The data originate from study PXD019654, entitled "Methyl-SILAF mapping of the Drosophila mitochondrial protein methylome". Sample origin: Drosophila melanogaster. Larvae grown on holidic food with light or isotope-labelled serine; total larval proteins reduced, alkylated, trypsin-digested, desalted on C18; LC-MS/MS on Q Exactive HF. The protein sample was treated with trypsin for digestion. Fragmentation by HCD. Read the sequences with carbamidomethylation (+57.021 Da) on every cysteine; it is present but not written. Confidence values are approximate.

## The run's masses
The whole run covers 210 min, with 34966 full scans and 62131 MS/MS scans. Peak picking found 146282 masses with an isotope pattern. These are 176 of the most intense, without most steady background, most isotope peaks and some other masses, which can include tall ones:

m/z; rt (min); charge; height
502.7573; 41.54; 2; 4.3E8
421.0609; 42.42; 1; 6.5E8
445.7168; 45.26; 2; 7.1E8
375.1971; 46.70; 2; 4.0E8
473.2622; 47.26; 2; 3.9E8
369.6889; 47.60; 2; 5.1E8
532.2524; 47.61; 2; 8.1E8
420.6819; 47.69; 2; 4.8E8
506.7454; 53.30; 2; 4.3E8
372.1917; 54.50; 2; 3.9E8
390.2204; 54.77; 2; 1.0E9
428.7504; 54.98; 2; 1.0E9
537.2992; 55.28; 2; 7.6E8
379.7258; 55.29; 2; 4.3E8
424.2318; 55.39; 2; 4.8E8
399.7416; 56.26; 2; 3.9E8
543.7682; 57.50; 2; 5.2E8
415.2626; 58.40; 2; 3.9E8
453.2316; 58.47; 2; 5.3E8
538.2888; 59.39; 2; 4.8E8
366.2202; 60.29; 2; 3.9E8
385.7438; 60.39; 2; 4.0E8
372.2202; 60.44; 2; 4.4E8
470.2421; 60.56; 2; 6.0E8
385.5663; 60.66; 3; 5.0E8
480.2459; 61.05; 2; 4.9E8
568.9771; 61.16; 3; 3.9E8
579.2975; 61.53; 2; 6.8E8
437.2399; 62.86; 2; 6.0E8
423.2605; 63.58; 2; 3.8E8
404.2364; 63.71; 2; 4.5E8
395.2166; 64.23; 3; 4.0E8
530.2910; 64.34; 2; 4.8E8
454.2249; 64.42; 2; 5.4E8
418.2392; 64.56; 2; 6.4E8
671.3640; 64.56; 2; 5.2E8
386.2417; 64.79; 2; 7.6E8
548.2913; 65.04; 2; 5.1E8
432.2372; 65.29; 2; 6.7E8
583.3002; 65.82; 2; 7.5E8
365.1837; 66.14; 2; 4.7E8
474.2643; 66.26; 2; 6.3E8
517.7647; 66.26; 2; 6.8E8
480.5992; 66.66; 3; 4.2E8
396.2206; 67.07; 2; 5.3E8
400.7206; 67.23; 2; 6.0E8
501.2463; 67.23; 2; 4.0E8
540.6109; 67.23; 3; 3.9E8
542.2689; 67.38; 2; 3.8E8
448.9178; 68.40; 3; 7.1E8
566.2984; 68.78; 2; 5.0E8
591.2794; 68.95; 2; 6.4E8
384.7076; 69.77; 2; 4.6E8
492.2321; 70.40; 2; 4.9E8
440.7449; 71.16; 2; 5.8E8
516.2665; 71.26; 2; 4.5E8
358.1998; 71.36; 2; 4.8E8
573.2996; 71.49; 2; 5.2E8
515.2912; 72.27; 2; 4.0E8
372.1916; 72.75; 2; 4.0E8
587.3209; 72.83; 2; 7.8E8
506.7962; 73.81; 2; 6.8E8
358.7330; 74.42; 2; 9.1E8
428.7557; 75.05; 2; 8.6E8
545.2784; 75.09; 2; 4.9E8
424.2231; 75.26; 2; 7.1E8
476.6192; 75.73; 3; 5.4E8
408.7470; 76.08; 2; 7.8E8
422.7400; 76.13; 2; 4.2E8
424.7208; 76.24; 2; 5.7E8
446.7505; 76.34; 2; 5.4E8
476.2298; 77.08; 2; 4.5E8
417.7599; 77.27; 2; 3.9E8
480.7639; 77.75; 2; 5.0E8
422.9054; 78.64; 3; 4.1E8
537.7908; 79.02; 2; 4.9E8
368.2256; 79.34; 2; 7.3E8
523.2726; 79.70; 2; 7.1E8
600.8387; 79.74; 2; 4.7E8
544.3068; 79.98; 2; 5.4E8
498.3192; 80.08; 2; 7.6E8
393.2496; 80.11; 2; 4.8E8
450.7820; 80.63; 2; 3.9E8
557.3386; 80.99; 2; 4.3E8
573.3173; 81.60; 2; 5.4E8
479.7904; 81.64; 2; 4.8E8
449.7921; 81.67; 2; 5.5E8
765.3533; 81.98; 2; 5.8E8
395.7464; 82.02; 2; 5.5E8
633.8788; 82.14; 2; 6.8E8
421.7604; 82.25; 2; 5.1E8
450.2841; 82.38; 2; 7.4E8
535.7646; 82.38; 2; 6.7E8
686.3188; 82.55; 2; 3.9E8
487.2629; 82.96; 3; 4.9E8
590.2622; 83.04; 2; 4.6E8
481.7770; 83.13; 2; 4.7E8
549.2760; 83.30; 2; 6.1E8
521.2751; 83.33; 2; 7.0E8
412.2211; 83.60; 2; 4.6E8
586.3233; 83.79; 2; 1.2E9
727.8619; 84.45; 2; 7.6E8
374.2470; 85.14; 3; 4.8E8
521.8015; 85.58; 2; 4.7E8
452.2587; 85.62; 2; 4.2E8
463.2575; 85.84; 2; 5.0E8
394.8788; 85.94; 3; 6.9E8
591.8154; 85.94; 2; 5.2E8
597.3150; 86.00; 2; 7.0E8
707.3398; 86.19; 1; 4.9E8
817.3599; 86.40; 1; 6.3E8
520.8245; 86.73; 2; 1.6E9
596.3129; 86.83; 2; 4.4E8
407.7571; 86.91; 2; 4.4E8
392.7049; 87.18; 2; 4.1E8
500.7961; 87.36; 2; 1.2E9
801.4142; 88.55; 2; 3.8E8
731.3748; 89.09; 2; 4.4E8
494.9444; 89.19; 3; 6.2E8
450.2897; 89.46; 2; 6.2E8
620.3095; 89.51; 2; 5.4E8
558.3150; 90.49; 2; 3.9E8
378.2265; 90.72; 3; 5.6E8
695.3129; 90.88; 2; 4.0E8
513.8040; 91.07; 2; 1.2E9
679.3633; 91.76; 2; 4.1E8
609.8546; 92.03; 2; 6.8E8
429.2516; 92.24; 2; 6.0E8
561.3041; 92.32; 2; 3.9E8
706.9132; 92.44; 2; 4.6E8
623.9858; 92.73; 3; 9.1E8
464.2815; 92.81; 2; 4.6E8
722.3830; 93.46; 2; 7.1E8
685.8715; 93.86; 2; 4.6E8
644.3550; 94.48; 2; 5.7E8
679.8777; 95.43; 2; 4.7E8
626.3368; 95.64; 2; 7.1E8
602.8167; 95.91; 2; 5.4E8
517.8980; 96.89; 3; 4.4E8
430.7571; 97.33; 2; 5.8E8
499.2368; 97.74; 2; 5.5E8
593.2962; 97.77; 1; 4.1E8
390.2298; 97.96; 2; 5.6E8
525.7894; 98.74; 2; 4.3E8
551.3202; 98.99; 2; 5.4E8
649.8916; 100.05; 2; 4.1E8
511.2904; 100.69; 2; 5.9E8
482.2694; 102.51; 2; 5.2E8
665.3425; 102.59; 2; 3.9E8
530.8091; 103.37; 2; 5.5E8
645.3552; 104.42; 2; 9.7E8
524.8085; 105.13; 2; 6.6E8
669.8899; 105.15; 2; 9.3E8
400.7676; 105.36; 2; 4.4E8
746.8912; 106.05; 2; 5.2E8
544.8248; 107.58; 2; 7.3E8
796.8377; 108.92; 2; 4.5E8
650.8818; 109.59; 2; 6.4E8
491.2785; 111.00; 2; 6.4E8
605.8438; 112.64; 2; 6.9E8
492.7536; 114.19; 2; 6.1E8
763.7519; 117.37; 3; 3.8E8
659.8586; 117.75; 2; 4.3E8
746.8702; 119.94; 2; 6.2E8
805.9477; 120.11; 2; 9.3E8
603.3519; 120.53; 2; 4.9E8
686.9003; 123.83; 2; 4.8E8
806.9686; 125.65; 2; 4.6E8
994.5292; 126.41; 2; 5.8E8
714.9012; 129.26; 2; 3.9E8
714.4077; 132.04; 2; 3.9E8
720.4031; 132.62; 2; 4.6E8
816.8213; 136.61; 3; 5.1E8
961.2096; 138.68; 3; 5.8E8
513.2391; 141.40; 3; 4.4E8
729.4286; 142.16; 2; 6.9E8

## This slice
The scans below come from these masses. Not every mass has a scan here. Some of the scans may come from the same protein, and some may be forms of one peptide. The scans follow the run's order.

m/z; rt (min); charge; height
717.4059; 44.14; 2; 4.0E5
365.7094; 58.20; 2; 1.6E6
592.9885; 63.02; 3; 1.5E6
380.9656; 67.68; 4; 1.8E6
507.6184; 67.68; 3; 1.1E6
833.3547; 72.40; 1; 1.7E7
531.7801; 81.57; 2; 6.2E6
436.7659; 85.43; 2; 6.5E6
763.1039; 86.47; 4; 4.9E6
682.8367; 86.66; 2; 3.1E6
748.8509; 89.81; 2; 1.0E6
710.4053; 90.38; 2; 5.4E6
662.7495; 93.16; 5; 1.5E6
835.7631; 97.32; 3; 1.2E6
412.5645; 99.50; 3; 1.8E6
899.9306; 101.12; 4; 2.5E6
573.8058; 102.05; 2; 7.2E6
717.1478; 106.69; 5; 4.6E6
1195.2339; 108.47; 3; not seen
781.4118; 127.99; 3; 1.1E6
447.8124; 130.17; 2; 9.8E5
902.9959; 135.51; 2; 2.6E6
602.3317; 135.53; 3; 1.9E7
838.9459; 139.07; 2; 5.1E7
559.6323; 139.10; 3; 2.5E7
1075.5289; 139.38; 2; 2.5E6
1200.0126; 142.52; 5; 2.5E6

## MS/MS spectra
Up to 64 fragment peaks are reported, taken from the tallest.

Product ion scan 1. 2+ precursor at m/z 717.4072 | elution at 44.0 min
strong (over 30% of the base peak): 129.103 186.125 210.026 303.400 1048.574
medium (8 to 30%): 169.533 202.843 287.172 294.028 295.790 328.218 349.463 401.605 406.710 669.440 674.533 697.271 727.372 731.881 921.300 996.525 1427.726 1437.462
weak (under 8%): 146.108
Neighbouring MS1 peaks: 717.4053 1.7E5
Plausible peptides:
1) GKTVPSTLEGFAVK (prob. 60%)
From: a variant or close relative of CG6459 protein (CG6459, A0APE4), if the peptide is right
Identified fragments:
1048.574 → y10+
186.125 → b2+
287.172 → b3+
129.103 → y1-H2O+

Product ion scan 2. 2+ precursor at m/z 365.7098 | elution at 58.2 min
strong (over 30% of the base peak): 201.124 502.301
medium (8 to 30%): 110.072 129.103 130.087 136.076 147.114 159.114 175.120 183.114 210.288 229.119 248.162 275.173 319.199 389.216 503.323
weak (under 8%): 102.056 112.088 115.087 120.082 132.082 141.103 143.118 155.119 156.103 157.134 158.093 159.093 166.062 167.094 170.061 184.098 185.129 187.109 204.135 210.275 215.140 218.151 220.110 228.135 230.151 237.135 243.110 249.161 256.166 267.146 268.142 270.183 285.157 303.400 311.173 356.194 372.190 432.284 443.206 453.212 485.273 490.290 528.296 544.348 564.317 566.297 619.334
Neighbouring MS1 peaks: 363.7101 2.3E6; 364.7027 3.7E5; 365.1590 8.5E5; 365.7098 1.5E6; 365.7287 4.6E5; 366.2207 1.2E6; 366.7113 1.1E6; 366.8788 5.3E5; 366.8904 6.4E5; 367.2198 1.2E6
Plausible peptides:
1) DLINGAK (prob. 98%)
From: Small ribosomal subunit protein uS10 (RpS20, P55828)
Identified fragments:
147.114 → y1+
218.151 → y2+
275.173 → y3+
389.216 → y4+
502.301 → y5+
229.119 → b2+
129.103 → y1-H2O+
130.087 → y1-NH3+
372.190 → y4-NH3+
485.273 → y5-NH3+
566.297 → b6-H2O+
201.124 → a2+
228.135 → int(IN)
243.110 → int(NGA)
285.157 → int(ING)
356.194 → int(INGA)

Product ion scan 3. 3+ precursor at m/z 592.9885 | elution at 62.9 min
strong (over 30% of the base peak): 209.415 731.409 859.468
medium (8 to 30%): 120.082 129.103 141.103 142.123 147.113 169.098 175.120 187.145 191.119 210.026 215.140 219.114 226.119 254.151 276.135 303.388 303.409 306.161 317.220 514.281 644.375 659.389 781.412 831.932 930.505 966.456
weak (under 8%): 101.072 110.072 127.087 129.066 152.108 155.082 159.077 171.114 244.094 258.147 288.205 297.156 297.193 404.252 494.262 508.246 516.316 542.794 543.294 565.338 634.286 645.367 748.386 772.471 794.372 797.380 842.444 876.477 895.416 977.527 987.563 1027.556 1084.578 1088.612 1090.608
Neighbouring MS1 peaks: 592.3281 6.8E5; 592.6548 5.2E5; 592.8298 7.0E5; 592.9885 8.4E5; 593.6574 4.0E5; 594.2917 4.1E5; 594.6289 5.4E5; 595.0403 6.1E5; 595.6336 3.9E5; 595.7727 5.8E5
Plausible peptides:
1) LTGADVELTKQTDKEK via the M+1 peak (prob. 99%)
From: CG6459 protein (CG6459, A0APE4)
Identified fragments:
147.113 → y1+
404.252 → y3+
748.386 → y6+
876.477 → y7+
977.527 → y8+
1090.608 → y9+
781.412 → y14++
831.932 → y15++
215.140 → b2+
129.103 → y1-H2O+
258.147 → y2-H2O+
254.151 → b3-H2O+
187.145 → a2+
244.094 → int(GAD)
101.072 → Imm-Q

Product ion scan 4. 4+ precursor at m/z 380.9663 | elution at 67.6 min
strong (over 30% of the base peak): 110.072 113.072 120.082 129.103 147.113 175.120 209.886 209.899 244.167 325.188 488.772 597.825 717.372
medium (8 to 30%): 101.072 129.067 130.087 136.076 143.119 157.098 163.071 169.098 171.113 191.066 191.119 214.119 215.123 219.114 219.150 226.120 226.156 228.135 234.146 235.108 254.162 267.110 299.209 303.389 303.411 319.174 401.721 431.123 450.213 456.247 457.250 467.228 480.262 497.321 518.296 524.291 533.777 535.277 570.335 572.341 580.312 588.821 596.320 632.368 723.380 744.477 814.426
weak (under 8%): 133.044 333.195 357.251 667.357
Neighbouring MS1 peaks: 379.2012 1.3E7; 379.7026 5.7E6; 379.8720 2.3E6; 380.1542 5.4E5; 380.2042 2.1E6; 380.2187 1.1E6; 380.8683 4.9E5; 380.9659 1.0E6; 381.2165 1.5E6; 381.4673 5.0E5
Plausible peptides:
1) LGGVFAPRPSTGPHK (prob. 98%)
From: Small ribosomal subunit protein eS4 (RpS4, P41042)
Identified fragments:
147.113 → y1+
191.119 → y3++
723.380 → y7+
488.772 → y9++
524.291 → y10++
597.825 → y11++
171.113 → b2+
228.135 → b3+
129.103 → y1-H2O+
130.087 → y1-NH3+
480.262 → y9-NH3++
588.821 → y11-H2O++
667.357 → y13-NH3++
143.119 → a2+
214.119 → int(GGV)
596.320 → int(PRPSTG)
110.072 → Imm-H
120.082 → Imm-F

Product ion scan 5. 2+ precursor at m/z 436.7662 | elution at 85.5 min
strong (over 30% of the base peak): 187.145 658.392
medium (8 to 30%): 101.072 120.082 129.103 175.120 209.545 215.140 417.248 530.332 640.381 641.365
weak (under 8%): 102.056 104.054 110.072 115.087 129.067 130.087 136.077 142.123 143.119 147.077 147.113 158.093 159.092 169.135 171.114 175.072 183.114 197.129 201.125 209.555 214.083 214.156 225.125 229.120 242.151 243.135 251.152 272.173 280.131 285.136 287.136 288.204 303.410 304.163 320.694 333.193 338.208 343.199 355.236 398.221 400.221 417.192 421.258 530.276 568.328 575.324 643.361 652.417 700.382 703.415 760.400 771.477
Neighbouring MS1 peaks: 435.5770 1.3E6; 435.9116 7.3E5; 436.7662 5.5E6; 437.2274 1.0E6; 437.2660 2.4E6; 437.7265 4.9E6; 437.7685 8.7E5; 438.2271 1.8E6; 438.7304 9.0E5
Plausible peptides:
1) TIQLLER (prob. 75%)
2) TLQIIER (prob. 20%)
From: Glutamyl-tRNA(Gln) amidotransferase subunit C, mitochondrial (GatC, Q86BL4)
Identified fragments, taking the likeliest candidate:
175.120 → y1+
304.163 → y2+
417.248 → y3+
530.332 → y4+
658.392 → y5+
771.477 → y6+
215.140 → b2+
343.199 → b3+
158.093 → y1-NH3+
287.136 → y2-NH3+
400.221 → y3-NH3+
640.381 → y5-H2O+
641.365 → y5-NH3+
320.694 → y5-H2O++
197.129 → b2-H2O+
187.145 → a2+
214.156 → int(IQ-CO)
225.125 → int(LE-H2O)
242.151 → int(IQ)
243.135 → int(LE)
355.236 → int(IQL)
101.072 → Imm-Q
102.056 → Imm-E

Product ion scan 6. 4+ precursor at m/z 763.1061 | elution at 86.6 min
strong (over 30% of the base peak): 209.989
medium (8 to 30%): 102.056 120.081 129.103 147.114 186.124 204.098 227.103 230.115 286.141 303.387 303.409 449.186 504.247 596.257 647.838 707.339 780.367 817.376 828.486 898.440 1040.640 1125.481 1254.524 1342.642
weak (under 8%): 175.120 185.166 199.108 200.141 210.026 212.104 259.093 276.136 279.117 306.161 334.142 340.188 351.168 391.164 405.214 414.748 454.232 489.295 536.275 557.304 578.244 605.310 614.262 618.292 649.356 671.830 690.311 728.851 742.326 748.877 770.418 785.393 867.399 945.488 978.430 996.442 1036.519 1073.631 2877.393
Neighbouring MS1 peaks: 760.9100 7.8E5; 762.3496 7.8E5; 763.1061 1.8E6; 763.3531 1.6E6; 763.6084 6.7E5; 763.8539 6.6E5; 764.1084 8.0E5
Plausible peptides:
1) NVNHTVDSEEEPEINPNADKPDLGEMR (prob. 99%)
From: CG6459 protein (CG6459, A0APE4)
Identified fragments:
175.120 → y1+
306.161 → y2+
605.310 → y5+
945.488 → y8+
1342.642 → y12+
671.830 → y12++
728.851 → y13++
785.393 → y14++
898.440 → y16++
780.367 → b7+
867.399 → b8+
996.442 → b9+
1125.481 → b10+
1254.524 → b11+
978.430 → b9-H2O+
186.124 → a2+
286.141 → int(DLG)
340.188 → int(PEI)
454.232 → int(PEIN)
102.056 → Imm-E

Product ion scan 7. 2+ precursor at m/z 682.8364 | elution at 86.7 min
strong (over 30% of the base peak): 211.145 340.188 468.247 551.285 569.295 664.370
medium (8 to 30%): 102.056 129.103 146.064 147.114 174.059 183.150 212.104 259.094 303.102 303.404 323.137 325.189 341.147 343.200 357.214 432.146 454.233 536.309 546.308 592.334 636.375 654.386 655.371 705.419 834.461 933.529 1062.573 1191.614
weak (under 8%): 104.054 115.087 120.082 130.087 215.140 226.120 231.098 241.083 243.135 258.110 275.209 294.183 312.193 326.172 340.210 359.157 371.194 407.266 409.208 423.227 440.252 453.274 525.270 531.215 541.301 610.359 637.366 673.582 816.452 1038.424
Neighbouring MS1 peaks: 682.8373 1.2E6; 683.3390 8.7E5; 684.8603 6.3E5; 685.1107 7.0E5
Plausible peptides:
1) [Acetyl]-MEEVEISTEKK (prob. 99%)
From: Mitochondrial magnesium exporter 1 (MME1, Q9VM51)
Identified fragments:
147.114 → y1+
275.209 → y2+
592.334 → y5+
705.419 → y6+
834.461 → y7+
933.529 → y8+
1062.573 → y9+
1191.614 → y10+
174.059 → b1+
303.102 → b2+
432.146 → b3+
531.215 → b4+
129.103 → y1-H2O+
130.087 → y1-NH3+
816.452 → y7-H2O+
146.064 → a1+
102.056 → Imm-E
104.054 → Imm-M

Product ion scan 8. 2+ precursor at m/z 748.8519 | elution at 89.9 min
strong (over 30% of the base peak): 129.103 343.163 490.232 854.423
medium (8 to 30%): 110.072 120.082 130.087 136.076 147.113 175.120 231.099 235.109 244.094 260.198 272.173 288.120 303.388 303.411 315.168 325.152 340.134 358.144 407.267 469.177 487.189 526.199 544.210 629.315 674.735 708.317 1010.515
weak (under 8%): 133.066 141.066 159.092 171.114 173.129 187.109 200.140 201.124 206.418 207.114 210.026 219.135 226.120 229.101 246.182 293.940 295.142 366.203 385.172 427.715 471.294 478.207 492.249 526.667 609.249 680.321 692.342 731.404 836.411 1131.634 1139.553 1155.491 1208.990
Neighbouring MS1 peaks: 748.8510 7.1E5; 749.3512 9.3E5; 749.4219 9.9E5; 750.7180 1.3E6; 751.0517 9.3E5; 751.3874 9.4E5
Plausible peptides: unassigned

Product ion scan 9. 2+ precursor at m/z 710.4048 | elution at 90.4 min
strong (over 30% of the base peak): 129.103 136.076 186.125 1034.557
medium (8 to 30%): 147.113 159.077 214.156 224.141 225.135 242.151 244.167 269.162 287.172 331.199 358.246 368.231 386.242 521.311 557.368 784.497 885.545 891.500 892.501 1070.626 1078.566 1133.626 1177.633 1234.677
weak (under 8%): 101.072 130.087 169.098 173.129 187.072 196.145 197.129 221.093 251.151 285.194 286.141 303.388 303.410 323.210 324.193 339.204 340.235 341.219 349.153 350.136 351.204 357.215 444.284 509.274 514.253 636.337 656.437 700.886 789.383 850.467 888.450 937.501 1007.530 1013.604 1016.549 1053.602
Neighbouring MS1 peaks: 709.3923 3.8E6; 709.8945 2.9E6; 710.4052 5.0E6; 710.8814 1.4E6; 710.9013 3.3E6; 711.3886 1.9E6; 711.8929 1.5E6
Plausible peptides:
1) GKTVPSTLDGFAVK (prob. 90%)
From: CG6459 protein (CG6459, A0APE4)
Identified fragments:
147.113 → y1+
521.311 → y5+
636.337 → y6+
850.467 → y8+
937.501 → y9+
1034.557 → y10+
1133.626 → y11+
1234.677 → y12+
186.125 → b2+
287.172 → b3+
386.242 → b4+
129.103 → y1-H2O+
130.087 → y1-NH3+
1016.549 → y10-H2O+
169.098 → b2-NH3+
269.162 → b3-H2O+
368.231 → b4-H2O+
358.246 → a4+
286.141 → int(PST)
514.253 → int(PSTLD)

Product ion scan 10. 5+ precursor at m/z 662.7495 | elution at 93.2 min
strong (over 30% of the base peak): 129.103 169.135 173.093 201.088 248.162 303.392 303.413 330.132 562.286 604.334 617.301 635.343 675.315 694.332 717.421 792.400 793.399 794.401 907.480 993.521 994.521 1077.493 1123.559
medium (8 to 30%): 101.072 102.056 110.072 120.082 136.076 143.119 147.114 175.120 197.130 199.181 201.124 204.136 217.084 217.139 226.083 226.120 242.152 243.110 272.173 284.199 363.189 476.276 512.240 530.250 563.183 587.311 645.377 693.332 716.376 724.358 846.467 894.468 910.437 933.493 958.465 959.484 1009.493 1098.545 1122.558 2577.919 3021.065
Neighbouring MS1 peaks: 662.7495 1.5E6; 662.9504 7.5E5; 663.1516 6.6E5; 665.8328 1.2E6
Plausible peptides:
1) QLTHPTKVPQTPVDSKFPDTSASEIQIDTK via the M+1 peak (prob. 90%)
From: Glutamyl-tRNA(Gln) amidotransferase subunit C, mitochondrial (GatC, Q86BL4)
Identified fragments:
147.114 → y1+
248.162 → y2+
363.189 → y3+
476.276 → y4+
604.334 → y5+
717.421 → y6+
846.467 → y7+
933.493 → y8+
242.152 → b2+
129.103 → y1-H2O+
173.093 → y3-H2O++
587.311 → y5-NH3+
694.332 → y13-NH3++
101.072 → a1+
102.056 → Imm-E
110.072 → Imm-H
120.082 → Imm-F

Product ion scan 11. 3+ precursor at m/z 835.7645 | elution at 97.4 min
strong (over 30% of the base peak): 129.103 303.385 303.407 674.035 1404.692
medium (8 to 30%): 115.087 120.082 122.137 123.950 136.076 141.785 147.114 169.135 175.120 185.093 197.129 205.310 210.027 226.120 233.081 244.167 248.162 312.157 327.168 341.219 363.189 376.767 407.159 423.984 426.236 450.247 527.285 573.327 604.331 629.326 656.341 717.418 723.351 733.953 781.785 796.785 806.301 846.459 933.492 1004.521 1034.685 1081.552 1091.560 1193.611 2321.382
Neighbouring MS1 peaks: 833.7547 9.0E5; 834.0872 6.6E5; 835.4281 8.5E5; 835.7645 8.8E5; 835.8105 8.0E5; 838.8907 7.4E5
Plausible peptides:
1) VPQTPVDSKFPDTSASEIQIDTK via the M+2 peak (prob. 99%)
From: Glutamyl-tRNA(Gln) amidotransferase subunit C, mitochondrial (GatC, Q86BL4)
Identified fragments:
147.114 → y1+
248.162 → y2+
363.189 → y3+
604.331 → y5+
717.418 → y6+
846.459 → y7+
933.492 → y8+
1004.521 → y9+
1091.560 → y10+
1404.692 → y13+
197.129 → b2+
426.236 → b4+
656.341 → b12++
129.103 → y1-H2O+
169.135 → a2+
312.157 → int(PVD)
327.168 → int(PQT)
527.285 → int(PVDSK)
120.082 → Imm-F

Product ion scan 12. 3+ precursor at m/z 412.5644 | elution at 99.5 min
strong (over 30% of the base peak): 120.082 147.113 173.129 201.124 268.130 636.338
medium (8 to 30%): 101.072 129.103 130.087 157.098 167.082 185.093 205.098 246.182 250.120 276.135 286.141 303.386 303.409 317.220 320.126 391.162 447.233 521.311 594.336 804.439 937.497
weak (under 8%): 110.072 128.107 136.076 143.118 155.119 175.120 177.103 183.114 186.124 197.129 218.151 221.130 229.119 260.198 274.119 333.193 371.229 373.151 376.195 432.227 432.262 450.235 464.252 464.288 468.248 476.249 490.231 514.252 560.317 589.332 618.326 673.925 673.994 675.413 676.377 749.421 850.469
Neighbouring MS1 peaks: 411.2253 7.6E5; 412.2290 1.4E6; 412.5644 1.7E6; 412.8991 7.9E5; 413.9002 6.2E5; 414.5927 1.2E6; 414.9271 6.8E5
Plausible peptides:
1) TVPSTLDGFAVK via the M+1 peak (prob. 99%)
From: CG6459 protein (CG6459, A0APE4)
Identified fragments:
147.113 → y1+
246.182 → y2+
317.220 → y3+
464.288 → y4+
521.311 → y5+
636.338 → y6+
749.421 → y7+
850.469 → y8+
937.497 → y9+
201.124 → b2+
129.103 → y1-H2O+
130.087 → y1-NH3+
618.326 → y6-H2O+
183.114 → b2-H2O+
468.248 → b5-H2O+
173.129 → a2+
157.098 → int(PS-CO)
167.082 → int(PS-H2O)
177.103 → int(GF-CO)
185.093 → int(PS)
197.129 → int(VP)
205.098 → int(GF)
229.119 → int(LD)
268.130 → int(PST-H2O)
276.135 → int(GFA)
286.141 → int(PST)
320.126 → int(DGF)
391.162 → int(DGFA)
514.252 → int(PSTLD)
120.082 → Imm-F

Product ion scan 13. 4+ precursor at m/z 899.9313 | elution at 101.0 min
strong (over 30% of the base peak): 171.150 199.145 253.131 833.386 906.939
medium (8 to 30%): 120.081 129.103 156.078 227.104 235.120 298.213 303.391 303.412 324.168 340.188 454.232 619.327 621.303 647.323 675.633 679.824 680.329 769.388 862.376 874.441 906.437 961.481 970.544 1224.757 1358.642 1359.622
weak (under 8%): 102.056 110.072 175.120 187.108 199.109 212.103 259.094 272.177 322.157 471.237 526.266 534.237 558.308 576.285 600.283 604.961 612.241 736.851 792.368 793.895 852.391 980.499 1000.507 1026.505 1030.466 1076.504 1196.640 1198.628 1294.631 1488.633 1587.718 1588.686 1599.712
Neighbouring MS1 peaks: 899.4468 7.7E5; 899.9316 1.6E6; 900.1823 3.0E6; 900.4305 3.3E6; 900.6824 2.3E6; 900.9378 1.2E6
Plausible peptides:
1) VVVSFNVNHTVDSEEEPEINPNADKPDLGEM[Oxidation]R (prob. 90%)
From: CG6459 protein (CG6459, A0APE4)
Identified fragments:
175.120 → y1+
322.157 → y2+
621.303 → y5+
833.386 → y7+
961.481 → y8+
1076.504 → y9+
1358.642 → y12+
679.824 → y12++
736.851 → y13++
906.437 → y16++
199.145 → b2+
298.213 → b3+
1196.640 → b11+
769.388 → y7-CH4SO+
874.441 → y16-CH4SO++
171.150 → a2+
187.108 → int(VS)
199.109 → int(EP-CO)
212.103 → int(NP)
227.104 → int(EP)
259.094 → int(EE)
340.188 → int(PEI)
454.232 → int(PEIN)
526.266 → int(PNADK)
102.056 → Imm-E
110.072 → Imm-H
120.081 → Imm-F
680.329 → y12++ isotope
906.939 → y16++ isotope

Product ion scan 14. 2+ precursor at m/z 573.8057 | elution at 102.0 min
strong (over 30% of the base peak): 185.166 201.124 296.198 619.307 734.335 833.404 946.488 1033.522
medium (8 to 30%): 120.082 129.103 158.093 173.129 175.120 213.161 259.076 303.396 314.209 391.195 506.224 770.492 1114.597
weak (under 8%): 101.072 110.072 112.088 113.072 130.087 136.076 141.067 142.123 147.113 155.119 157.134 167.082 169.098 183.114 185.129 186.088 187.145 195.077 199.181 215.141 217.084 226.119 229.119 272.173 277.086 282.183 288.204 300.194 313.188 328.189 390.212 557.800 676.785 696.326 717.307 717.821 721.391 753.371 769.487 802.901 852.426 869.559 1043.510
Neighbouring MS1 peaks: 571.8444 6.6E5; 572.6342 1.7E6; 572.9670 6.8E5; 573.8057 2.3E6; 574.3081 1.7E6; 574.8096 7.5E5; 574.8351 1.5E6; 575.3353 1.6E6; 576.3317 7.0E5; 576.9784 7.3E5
Plausible peptides:
1) LSLVDLDSER (prob. 99%)
From: Glutamyl-tRNA(Gln) amidotransferase subunit C, mitochondrial (GatC, Q86BL4)
Identified fragments:
175.120 → y1+
391.195 → y3+
506.224 → y4+
619.307 → y5+
734.335 → y6+
833.404 → y7+
946.488 → y8+
1033.522 → y9+
201.124 → b2+
314.209 → b3+
158.093 → y1-NH3+
717.307 → y6-NH3+
183.114 → b2-H2O+
296.198 → b3-H2O+
173.129 → a2+
185.166 → int(LV-CO)
213.161 → int(LV)
217.084 → int(SE)
229.119 → int(DL)
282.183 → int(SLV-H2O)
300.194 → int(SLV)
328.189 → int(LVD)
112.088 → Imm-R-NH3

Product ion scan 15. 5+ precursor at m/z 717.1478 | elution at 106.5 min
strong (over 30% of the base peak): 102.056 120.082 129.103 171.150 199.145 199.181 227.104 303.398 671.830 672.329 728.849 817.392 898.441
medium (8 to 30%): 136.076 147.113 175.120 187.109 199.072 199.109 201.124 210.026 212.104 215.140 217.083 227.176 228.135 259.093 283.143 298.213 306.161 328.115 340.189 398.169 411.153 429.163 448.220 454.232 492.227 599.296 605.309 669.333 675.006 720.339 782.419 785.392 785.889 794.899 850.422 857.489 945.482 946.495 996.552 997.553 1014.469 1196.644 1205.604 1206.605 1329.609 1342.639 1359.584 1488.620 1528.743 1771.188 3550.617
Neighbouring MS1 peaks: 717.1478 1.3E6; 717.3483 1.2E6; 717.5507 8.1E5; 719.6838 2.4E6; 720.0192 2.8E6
Plausible peptides:
1) VVVSFNVNHTVDSEEEPEINPNADKPDLGEMR via the M+1 peak (prob. 90%)
From: CG6459 protein (CG6459, A0APE4)
Identified fragments:
175.120 → y1+
306.161 → y2+
492.227 → y4+
605.309 → y5+
720.339 → y6+
817.392 → y7+
945.482 → y8+
1342.639 → y12+
671.830 → y12++
448.220 → y12+++
728.849 → y13++
785.392 → y14++
898.441 → y16++
599.296 → y16+++
199.145 → b2+
298.213 → b3+
1196.644 → b11+
171.150 → a2+
187.109 → int(VS)
199.072 → int(SE-H2O)
199.109 → int(EP-CO)
201.124 → int(TV)
212.104 → int(NP)
217.083 → int(SE)
227.104 → int(EP)
228.135 → int(IN)
259.093 → int(EE)
283.143 → int(PNA)
340.189 → int(PEI)
398.169 → int(PNAD)
454.232 → int(PEIN)
102.056 → Imm-E
120.082 → Imm-F
672.329 → y12++ isotope
785.889 → y14++ isotope

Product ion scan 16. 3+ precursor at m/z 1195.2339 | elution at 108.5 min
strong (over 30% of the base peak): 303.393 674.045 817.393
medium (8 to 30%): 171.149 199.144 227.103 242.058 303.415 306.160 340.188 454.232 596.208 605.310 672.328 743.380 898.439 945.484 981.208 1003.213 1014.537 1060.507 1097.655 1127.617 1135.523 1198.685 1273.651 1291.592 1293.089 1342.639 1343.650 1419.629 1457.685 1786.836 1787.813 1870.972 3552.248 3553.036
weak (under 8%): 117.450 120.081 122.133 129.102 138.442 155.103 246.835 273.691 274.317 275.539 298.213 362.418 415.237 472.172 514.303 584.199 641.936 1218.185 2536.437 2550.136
Plausible peptides:
1) VVVSFNVN[Deamidated]HTVDSEEEPEINPNADKPDLGEMR via the M+2 peak (prob. 50%)
2) VVVSFN[Deamidated]VNHTVDSEEEPEINPNADKPDLGEMR via the M+2 peak (prob. 35%)
From: CG6459 protein (CG6459, A0APE4)
Identified fragments, taking the likeliest candidate:
306.160 → y2+
605.310 → y5+
817.393 → y7+
945.484 → y8+
1060.507 → y9+
1342.639 → y12+
898.439 → y16++
1135.523 → y20++
1293.089 → y23++
199.144 → b2+
298.213 → b3+
514.303 → b5-H2O+
171.149 → a2+
340.188 → int(PEI)
454.232 → int(PEIN)
120.081 → Imm-F
1343.650 → y12+ isotope

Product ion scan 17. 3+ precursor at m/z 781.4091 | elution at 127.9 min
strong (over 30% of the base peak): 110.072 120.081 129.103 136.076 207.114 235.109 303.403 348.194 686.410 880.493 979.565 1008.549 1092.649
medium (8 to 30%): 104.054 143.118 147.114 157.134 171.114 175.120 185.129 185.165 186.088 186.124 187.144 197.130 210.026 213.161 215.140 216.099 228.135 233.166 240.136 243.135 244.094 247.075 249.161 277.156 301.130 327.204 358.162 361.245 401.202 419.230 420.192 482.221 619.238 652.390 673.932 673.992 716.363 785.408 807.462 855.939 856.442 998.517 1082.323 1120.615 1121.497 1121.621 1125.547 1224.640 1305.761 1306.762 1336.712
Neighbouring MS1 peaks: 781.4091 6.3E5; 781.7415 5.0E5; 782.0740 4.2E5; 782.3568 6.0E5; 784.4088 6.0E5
Plausible peptides:
1) SFIAGGVGGMCNVLVGHPLDTIK (prob. 99%)
From: Mitochondrial magnesium exporter 1 (MME1, Q9VM51)
Identified fragments:
147.114 → y1+
361.245 → y3+
686.410 → y6+
880.493 → y8+
979.565 → y9+
1092.649 → y10+
1305.761 → y12+
855.939 → y16++
235.109 → b2+
348.194 → b3+
419.230 → b4+
129.103 → y1-H2O+
207.114 → a2+
157.134 → int(IA-CO)
185.129 → int(IA)
185.165 → int(VL-CO)
186.088 → int(AGG)
187.144 → int(TI-CO)
197.130 → int(TI-H2O)
213.161 → int(VL)
215.140 → int(TI)
327.204 → int(NVL)
104.054 → Imm-M
110.072 → Imm-H
120.081 → Imm-F
856.442 → y16++ isotope
1306.762 → y12+ isotope

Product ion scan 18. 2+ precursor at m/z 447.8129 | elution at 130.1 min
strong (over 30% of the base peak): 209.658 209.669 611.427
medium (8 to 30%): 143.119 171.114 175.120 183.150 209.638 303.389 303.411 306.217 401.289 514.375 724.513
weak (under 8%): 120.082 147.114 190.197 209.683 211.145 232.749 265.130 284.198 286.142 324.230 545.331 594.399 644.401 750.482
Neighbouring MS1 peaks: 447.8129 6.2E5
Plausible peptides:
1) GILPILLR (prob. 99%)
From: Mitochondrial magnesium exporter 1 (MME1, Q9VM51)
Identified fragments:
175.120 → y1+
401.289 → y3+
514.375 → y4+
611.427 → y5+
306.217 → y5++
724.513 → y6+
171.114 → b2+
284.198 → b3+
594.399 → y5-NH3+
143.119 → a2+
183.150 → int(LP-CO)
211.145 → int(LP)
324.230 → int(ILP)

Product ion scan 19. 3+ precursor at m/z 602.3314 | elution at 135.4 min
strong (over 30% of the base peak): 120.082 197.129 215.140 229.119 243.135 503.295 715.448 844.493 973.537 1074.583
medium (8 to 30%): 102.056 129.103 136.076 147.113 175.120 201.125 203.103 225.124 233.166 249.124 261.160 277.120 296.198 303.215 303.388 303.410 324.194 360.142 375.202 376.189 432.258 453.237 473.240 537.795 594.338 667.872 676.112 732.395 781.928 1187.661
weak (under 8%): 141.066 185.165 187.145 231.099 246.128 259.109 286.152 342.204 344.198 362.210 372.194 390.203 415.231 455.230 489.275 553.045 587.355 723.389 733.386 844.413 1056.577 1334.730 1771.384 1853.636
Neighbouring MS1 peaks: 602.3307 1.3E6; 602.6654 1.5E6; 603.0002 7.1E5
Plausible peptides:
1) ELVEFLTEEIVAERK (prob. 99%)
From: CG6459 protein (CG6459, A0APE4)
Identified fragments:
147.113 → y1+
303.215 → y2+
432.258 → y3+
503.295 → y4+
715.448 → y6+
844.493 → y7+
973.537 → y8+
1074.583 → y9+
537.795 → y9++
1187.661 → y10+
594.338 → y10++
1334.730 → y11+
667.872 → y11++
732.395 → y12++
781.928 → y13++
243.135 → b2+
342.204 → b3+
129.103 → y1-H2O+
415.231 → y3-NH3+
1056.577 → y9-H2O+
723.389 → y12-H2O++
225.124 → b2-H2O+
324.194 → b3-H2O+
453.237 → b4-H2O+
102.056 → a1+
215.140 → a2+
201.125 → int(VE-CO)
203.103 → int(TE-CO)
229.119 → int(VE)
231.099 → int(TE)
233.166 → int(FL-CO)
249.124 → int(EF-CO)
259.109 → int(EF-H2O)
261.160 → int(FL)
277.120 → int(EF)
286.152 → int(ER)
344.198 → int(FLT-H2O)
360.142 → int(TEE)
362.210 → int(FLT)
372.194 → int(EFL-H2O)
376.189 → int(VEF)
390.203 → int(EFL)
489.275 → int(LVEF)
120.082 → Imm-F

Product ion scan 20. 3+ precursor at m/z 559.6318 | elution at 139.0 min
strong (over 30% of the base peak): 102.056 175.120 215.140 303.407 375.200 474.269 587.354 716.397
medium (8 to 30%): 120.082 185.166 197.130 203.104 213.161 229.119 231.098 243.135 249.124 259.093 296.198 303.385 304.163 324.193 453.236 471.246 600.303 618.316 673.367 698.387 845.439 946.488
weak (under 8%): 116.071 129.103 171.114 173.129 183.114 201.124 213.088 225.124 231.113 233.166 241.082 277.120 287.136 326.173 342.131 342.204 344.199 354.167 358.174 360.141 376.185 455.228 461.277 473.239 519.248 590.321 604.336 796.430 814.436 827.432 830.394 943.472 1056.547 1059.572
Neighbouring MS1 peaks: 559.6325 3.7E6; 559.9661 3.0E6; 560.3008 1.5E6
Compared with scan 19, this peptide measures about 128.10 Da lighter. Recurring here: scan 19's b2+ and b3+. Shifted by that mass: scan 19's y2+ to 175.120 (y1+ here), y3+ to 304.163 (y2+ here), y4+ to 375.200 (y3+ here), y6+ to 587.354 (y5+ here), y7+ to 716.397 (y6+ here).
Plausible peptides:
1) ELVEFLTEEIVAER (prob. 99%)
From: CG6459 protein (CG6459, A0APE4)
Identified fragments:
175.120 → y1+
304.163 → y2+
375.200 → y3+
474.269 → y4+
587.354 → y5+
716.397 → y6+
845.439 → y7+
946.488 → y8+
1059.572 → y9+
243.135 → b2+
342.204 → b3+
471.246 → b4+
618.316 → b5+
287.136 → y2-NH3+
358.174 → y3-NH3+
698.387 → y6-H2O+
827.432 → y7-H2O+
225.124 → b2-H2O+
324.193 → b3-H2O+
453.236 → b4-H2O+
600.303 → b5-H2O+
814.436 → b7-H2O+
943.472 → b8-H2O+
102.056 → a1+
215.140 → a2+
590.321 → a5+
171.114 → int(VA)
185.166 → int(LV-CO)
201.124 → int(VE-CO)
203.104 → int(TE-CO)
213.088 → int(TE-H2O)
213.161 → int(LV)
229.119 → int(VE)
231.098 → int(TE)
241.082 → int(EE-H2O)
249.124 → int(EF-CO)
259.093 → int(EE)
277.120 → int(EF)
342.131 → int(TEE-H2O)
360.141 → int(TEE)
120.082 → Imm-F

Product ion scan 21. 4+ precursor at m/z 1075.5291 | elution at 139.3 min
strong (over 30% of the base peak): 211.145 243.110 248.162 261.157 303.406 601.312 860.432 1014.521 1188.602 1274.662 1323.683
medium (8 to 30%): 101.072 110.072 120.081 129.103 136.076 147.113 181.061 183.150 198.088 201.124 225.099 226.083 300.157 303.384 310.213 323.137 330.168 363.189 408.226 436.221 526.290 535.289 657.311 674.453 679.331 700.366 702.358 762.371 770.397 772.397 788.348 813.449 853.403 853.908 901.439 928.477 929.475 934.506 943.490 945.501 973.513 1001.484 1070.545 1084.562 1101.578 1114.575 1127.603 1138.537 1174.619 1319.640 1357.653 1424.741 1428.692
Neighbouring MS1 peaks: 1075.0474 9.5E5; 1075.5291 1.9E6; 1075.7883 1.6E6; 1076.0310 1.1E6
Plausible peptides: unidentified

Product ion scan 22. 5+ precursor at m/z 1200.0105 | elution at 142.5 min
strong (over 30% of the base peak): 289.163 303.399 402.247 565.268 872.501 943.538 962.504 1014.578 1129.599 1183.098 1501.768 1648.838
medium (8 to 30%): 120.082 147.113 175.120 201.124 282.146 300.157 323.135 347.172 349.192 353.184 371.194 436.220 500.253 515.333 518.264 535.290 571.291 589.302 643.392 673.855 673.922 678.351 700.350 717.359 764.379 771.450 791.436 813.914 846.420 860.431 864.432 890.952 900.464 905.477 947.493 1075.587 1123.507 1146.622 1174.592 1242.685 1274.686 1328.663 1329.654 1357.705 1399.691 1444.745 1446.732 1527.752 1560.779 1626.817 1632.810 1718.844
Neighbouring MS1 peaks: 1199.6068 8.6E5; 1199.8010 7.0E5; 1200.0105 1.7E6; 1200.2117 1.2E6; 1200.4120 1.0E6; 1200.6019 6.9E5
Plausible peptides: not identified

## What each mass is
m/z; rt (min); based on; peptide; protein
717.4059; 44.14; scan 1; GKTVPSTLEGFAVK (uncertain); a variant or close relative of CG6459 protein (A0APE4), if the peptide is right
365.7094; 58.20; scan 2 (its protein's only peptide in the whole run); DLINGAK; RpS20 (rests on one peptide)
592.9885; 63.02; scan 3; LTGADVELTKQTDKEK via the M+1 peak; CG6459 protein (A0APE4)
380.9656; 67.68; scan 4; LGGVFAPRPSTGPHK; RpS4
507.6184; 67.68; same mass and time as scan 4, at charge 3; LGGVFAPRPSTGPHK; RpS4
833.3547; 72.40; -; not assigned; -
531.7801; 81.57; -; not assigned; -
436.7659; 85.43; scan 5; TIQLLER (I or L uncertain); GatC
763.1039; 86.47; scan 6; NVNHTVDSEEEPEINPNADKPDLGEMR; CG6459 protein (A0APE4)
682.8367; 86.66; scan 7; [Acetyl]-MEEVEISTEKK; MME1
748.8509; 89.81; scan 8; not assigned; -
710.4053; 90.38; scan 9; GKTVPSTLDGFAVK; CG6459 protein (A0APE4)
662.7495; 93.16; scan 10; QLTHPTKVPQTPVDSKFPDTSASEIQIDTK via the M+1 peak; GatC
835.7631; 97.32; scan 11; VPQTPVDSKFPDTSASEIQIDTK via the M+2 peak; GatC
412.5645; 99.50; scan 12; TVPSTLDGFAVK via the M+1 peak; CG6459 protein (A0APE4)
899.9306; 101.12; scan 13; VVVSFNVNHTVDSEEEPEINPNADKPDLGEM[Oxidation]R; CG6459 protein (A0APE4)
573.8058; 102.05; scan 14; LSLVDLDSER; GatC
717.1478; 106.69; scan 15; VVVSFNVNHTVDSEEEPEINPNADKPDLGEMR via the M+1 peak; CG6459 protein (A0APE4)
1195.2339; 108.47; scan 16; VVVSFNVN[Deamidated]HTVDSEEEPEINPNADKPDLGEMR via the M+2 peak (uncertain); CG6459 protein (A0APE4)
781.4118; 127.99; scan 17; SFIAGGVGGMCNVLVGHPLDTIK; MME1
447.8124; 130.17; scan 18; GILPILLR; MME1
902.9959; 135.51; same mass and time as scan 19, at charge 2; ELVEFLTEEIVAERK; CG6459 protein (A0APE4)
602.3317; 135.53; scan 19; ELVEFLTEEIVAERK; CG6459 protein (A0APE4)
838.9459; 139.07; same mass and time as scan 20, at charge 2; ELVEFLTEEIVAER; CG6459 protein (A0APE4)
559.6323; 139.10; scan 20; ELVEFLTEEIVAER; CG6459 protein (A0APE4)
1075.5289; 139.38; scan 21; not assigned; -
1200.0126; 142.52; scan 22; not assigned; -

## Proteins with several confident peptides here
- Scans 3, 6, 9, 12, 13, 15, 16, 19 and 20: 7 peptides of CG6459 protein (CG6459, A0APE4). These scans cover residues 72-86 and 90-151 of its 263 residues. Scan 1 may belong here too.
- Scans 5, 10, 11 and 14: 4 peptides of Glutamyl-tRNA(Gln) amidotransferase subunit C, mitochondrial (GatC, Q86BL4). These scans cover residues 28-74 of its 148 residues.
- Scans 7, 17 and 18: 3 peptides of Mitochondrial magnesium exporter 1 (MME1, Q9VM51). These scans cover residues 1-11, 17-39 and 271-278 of its 299 residues.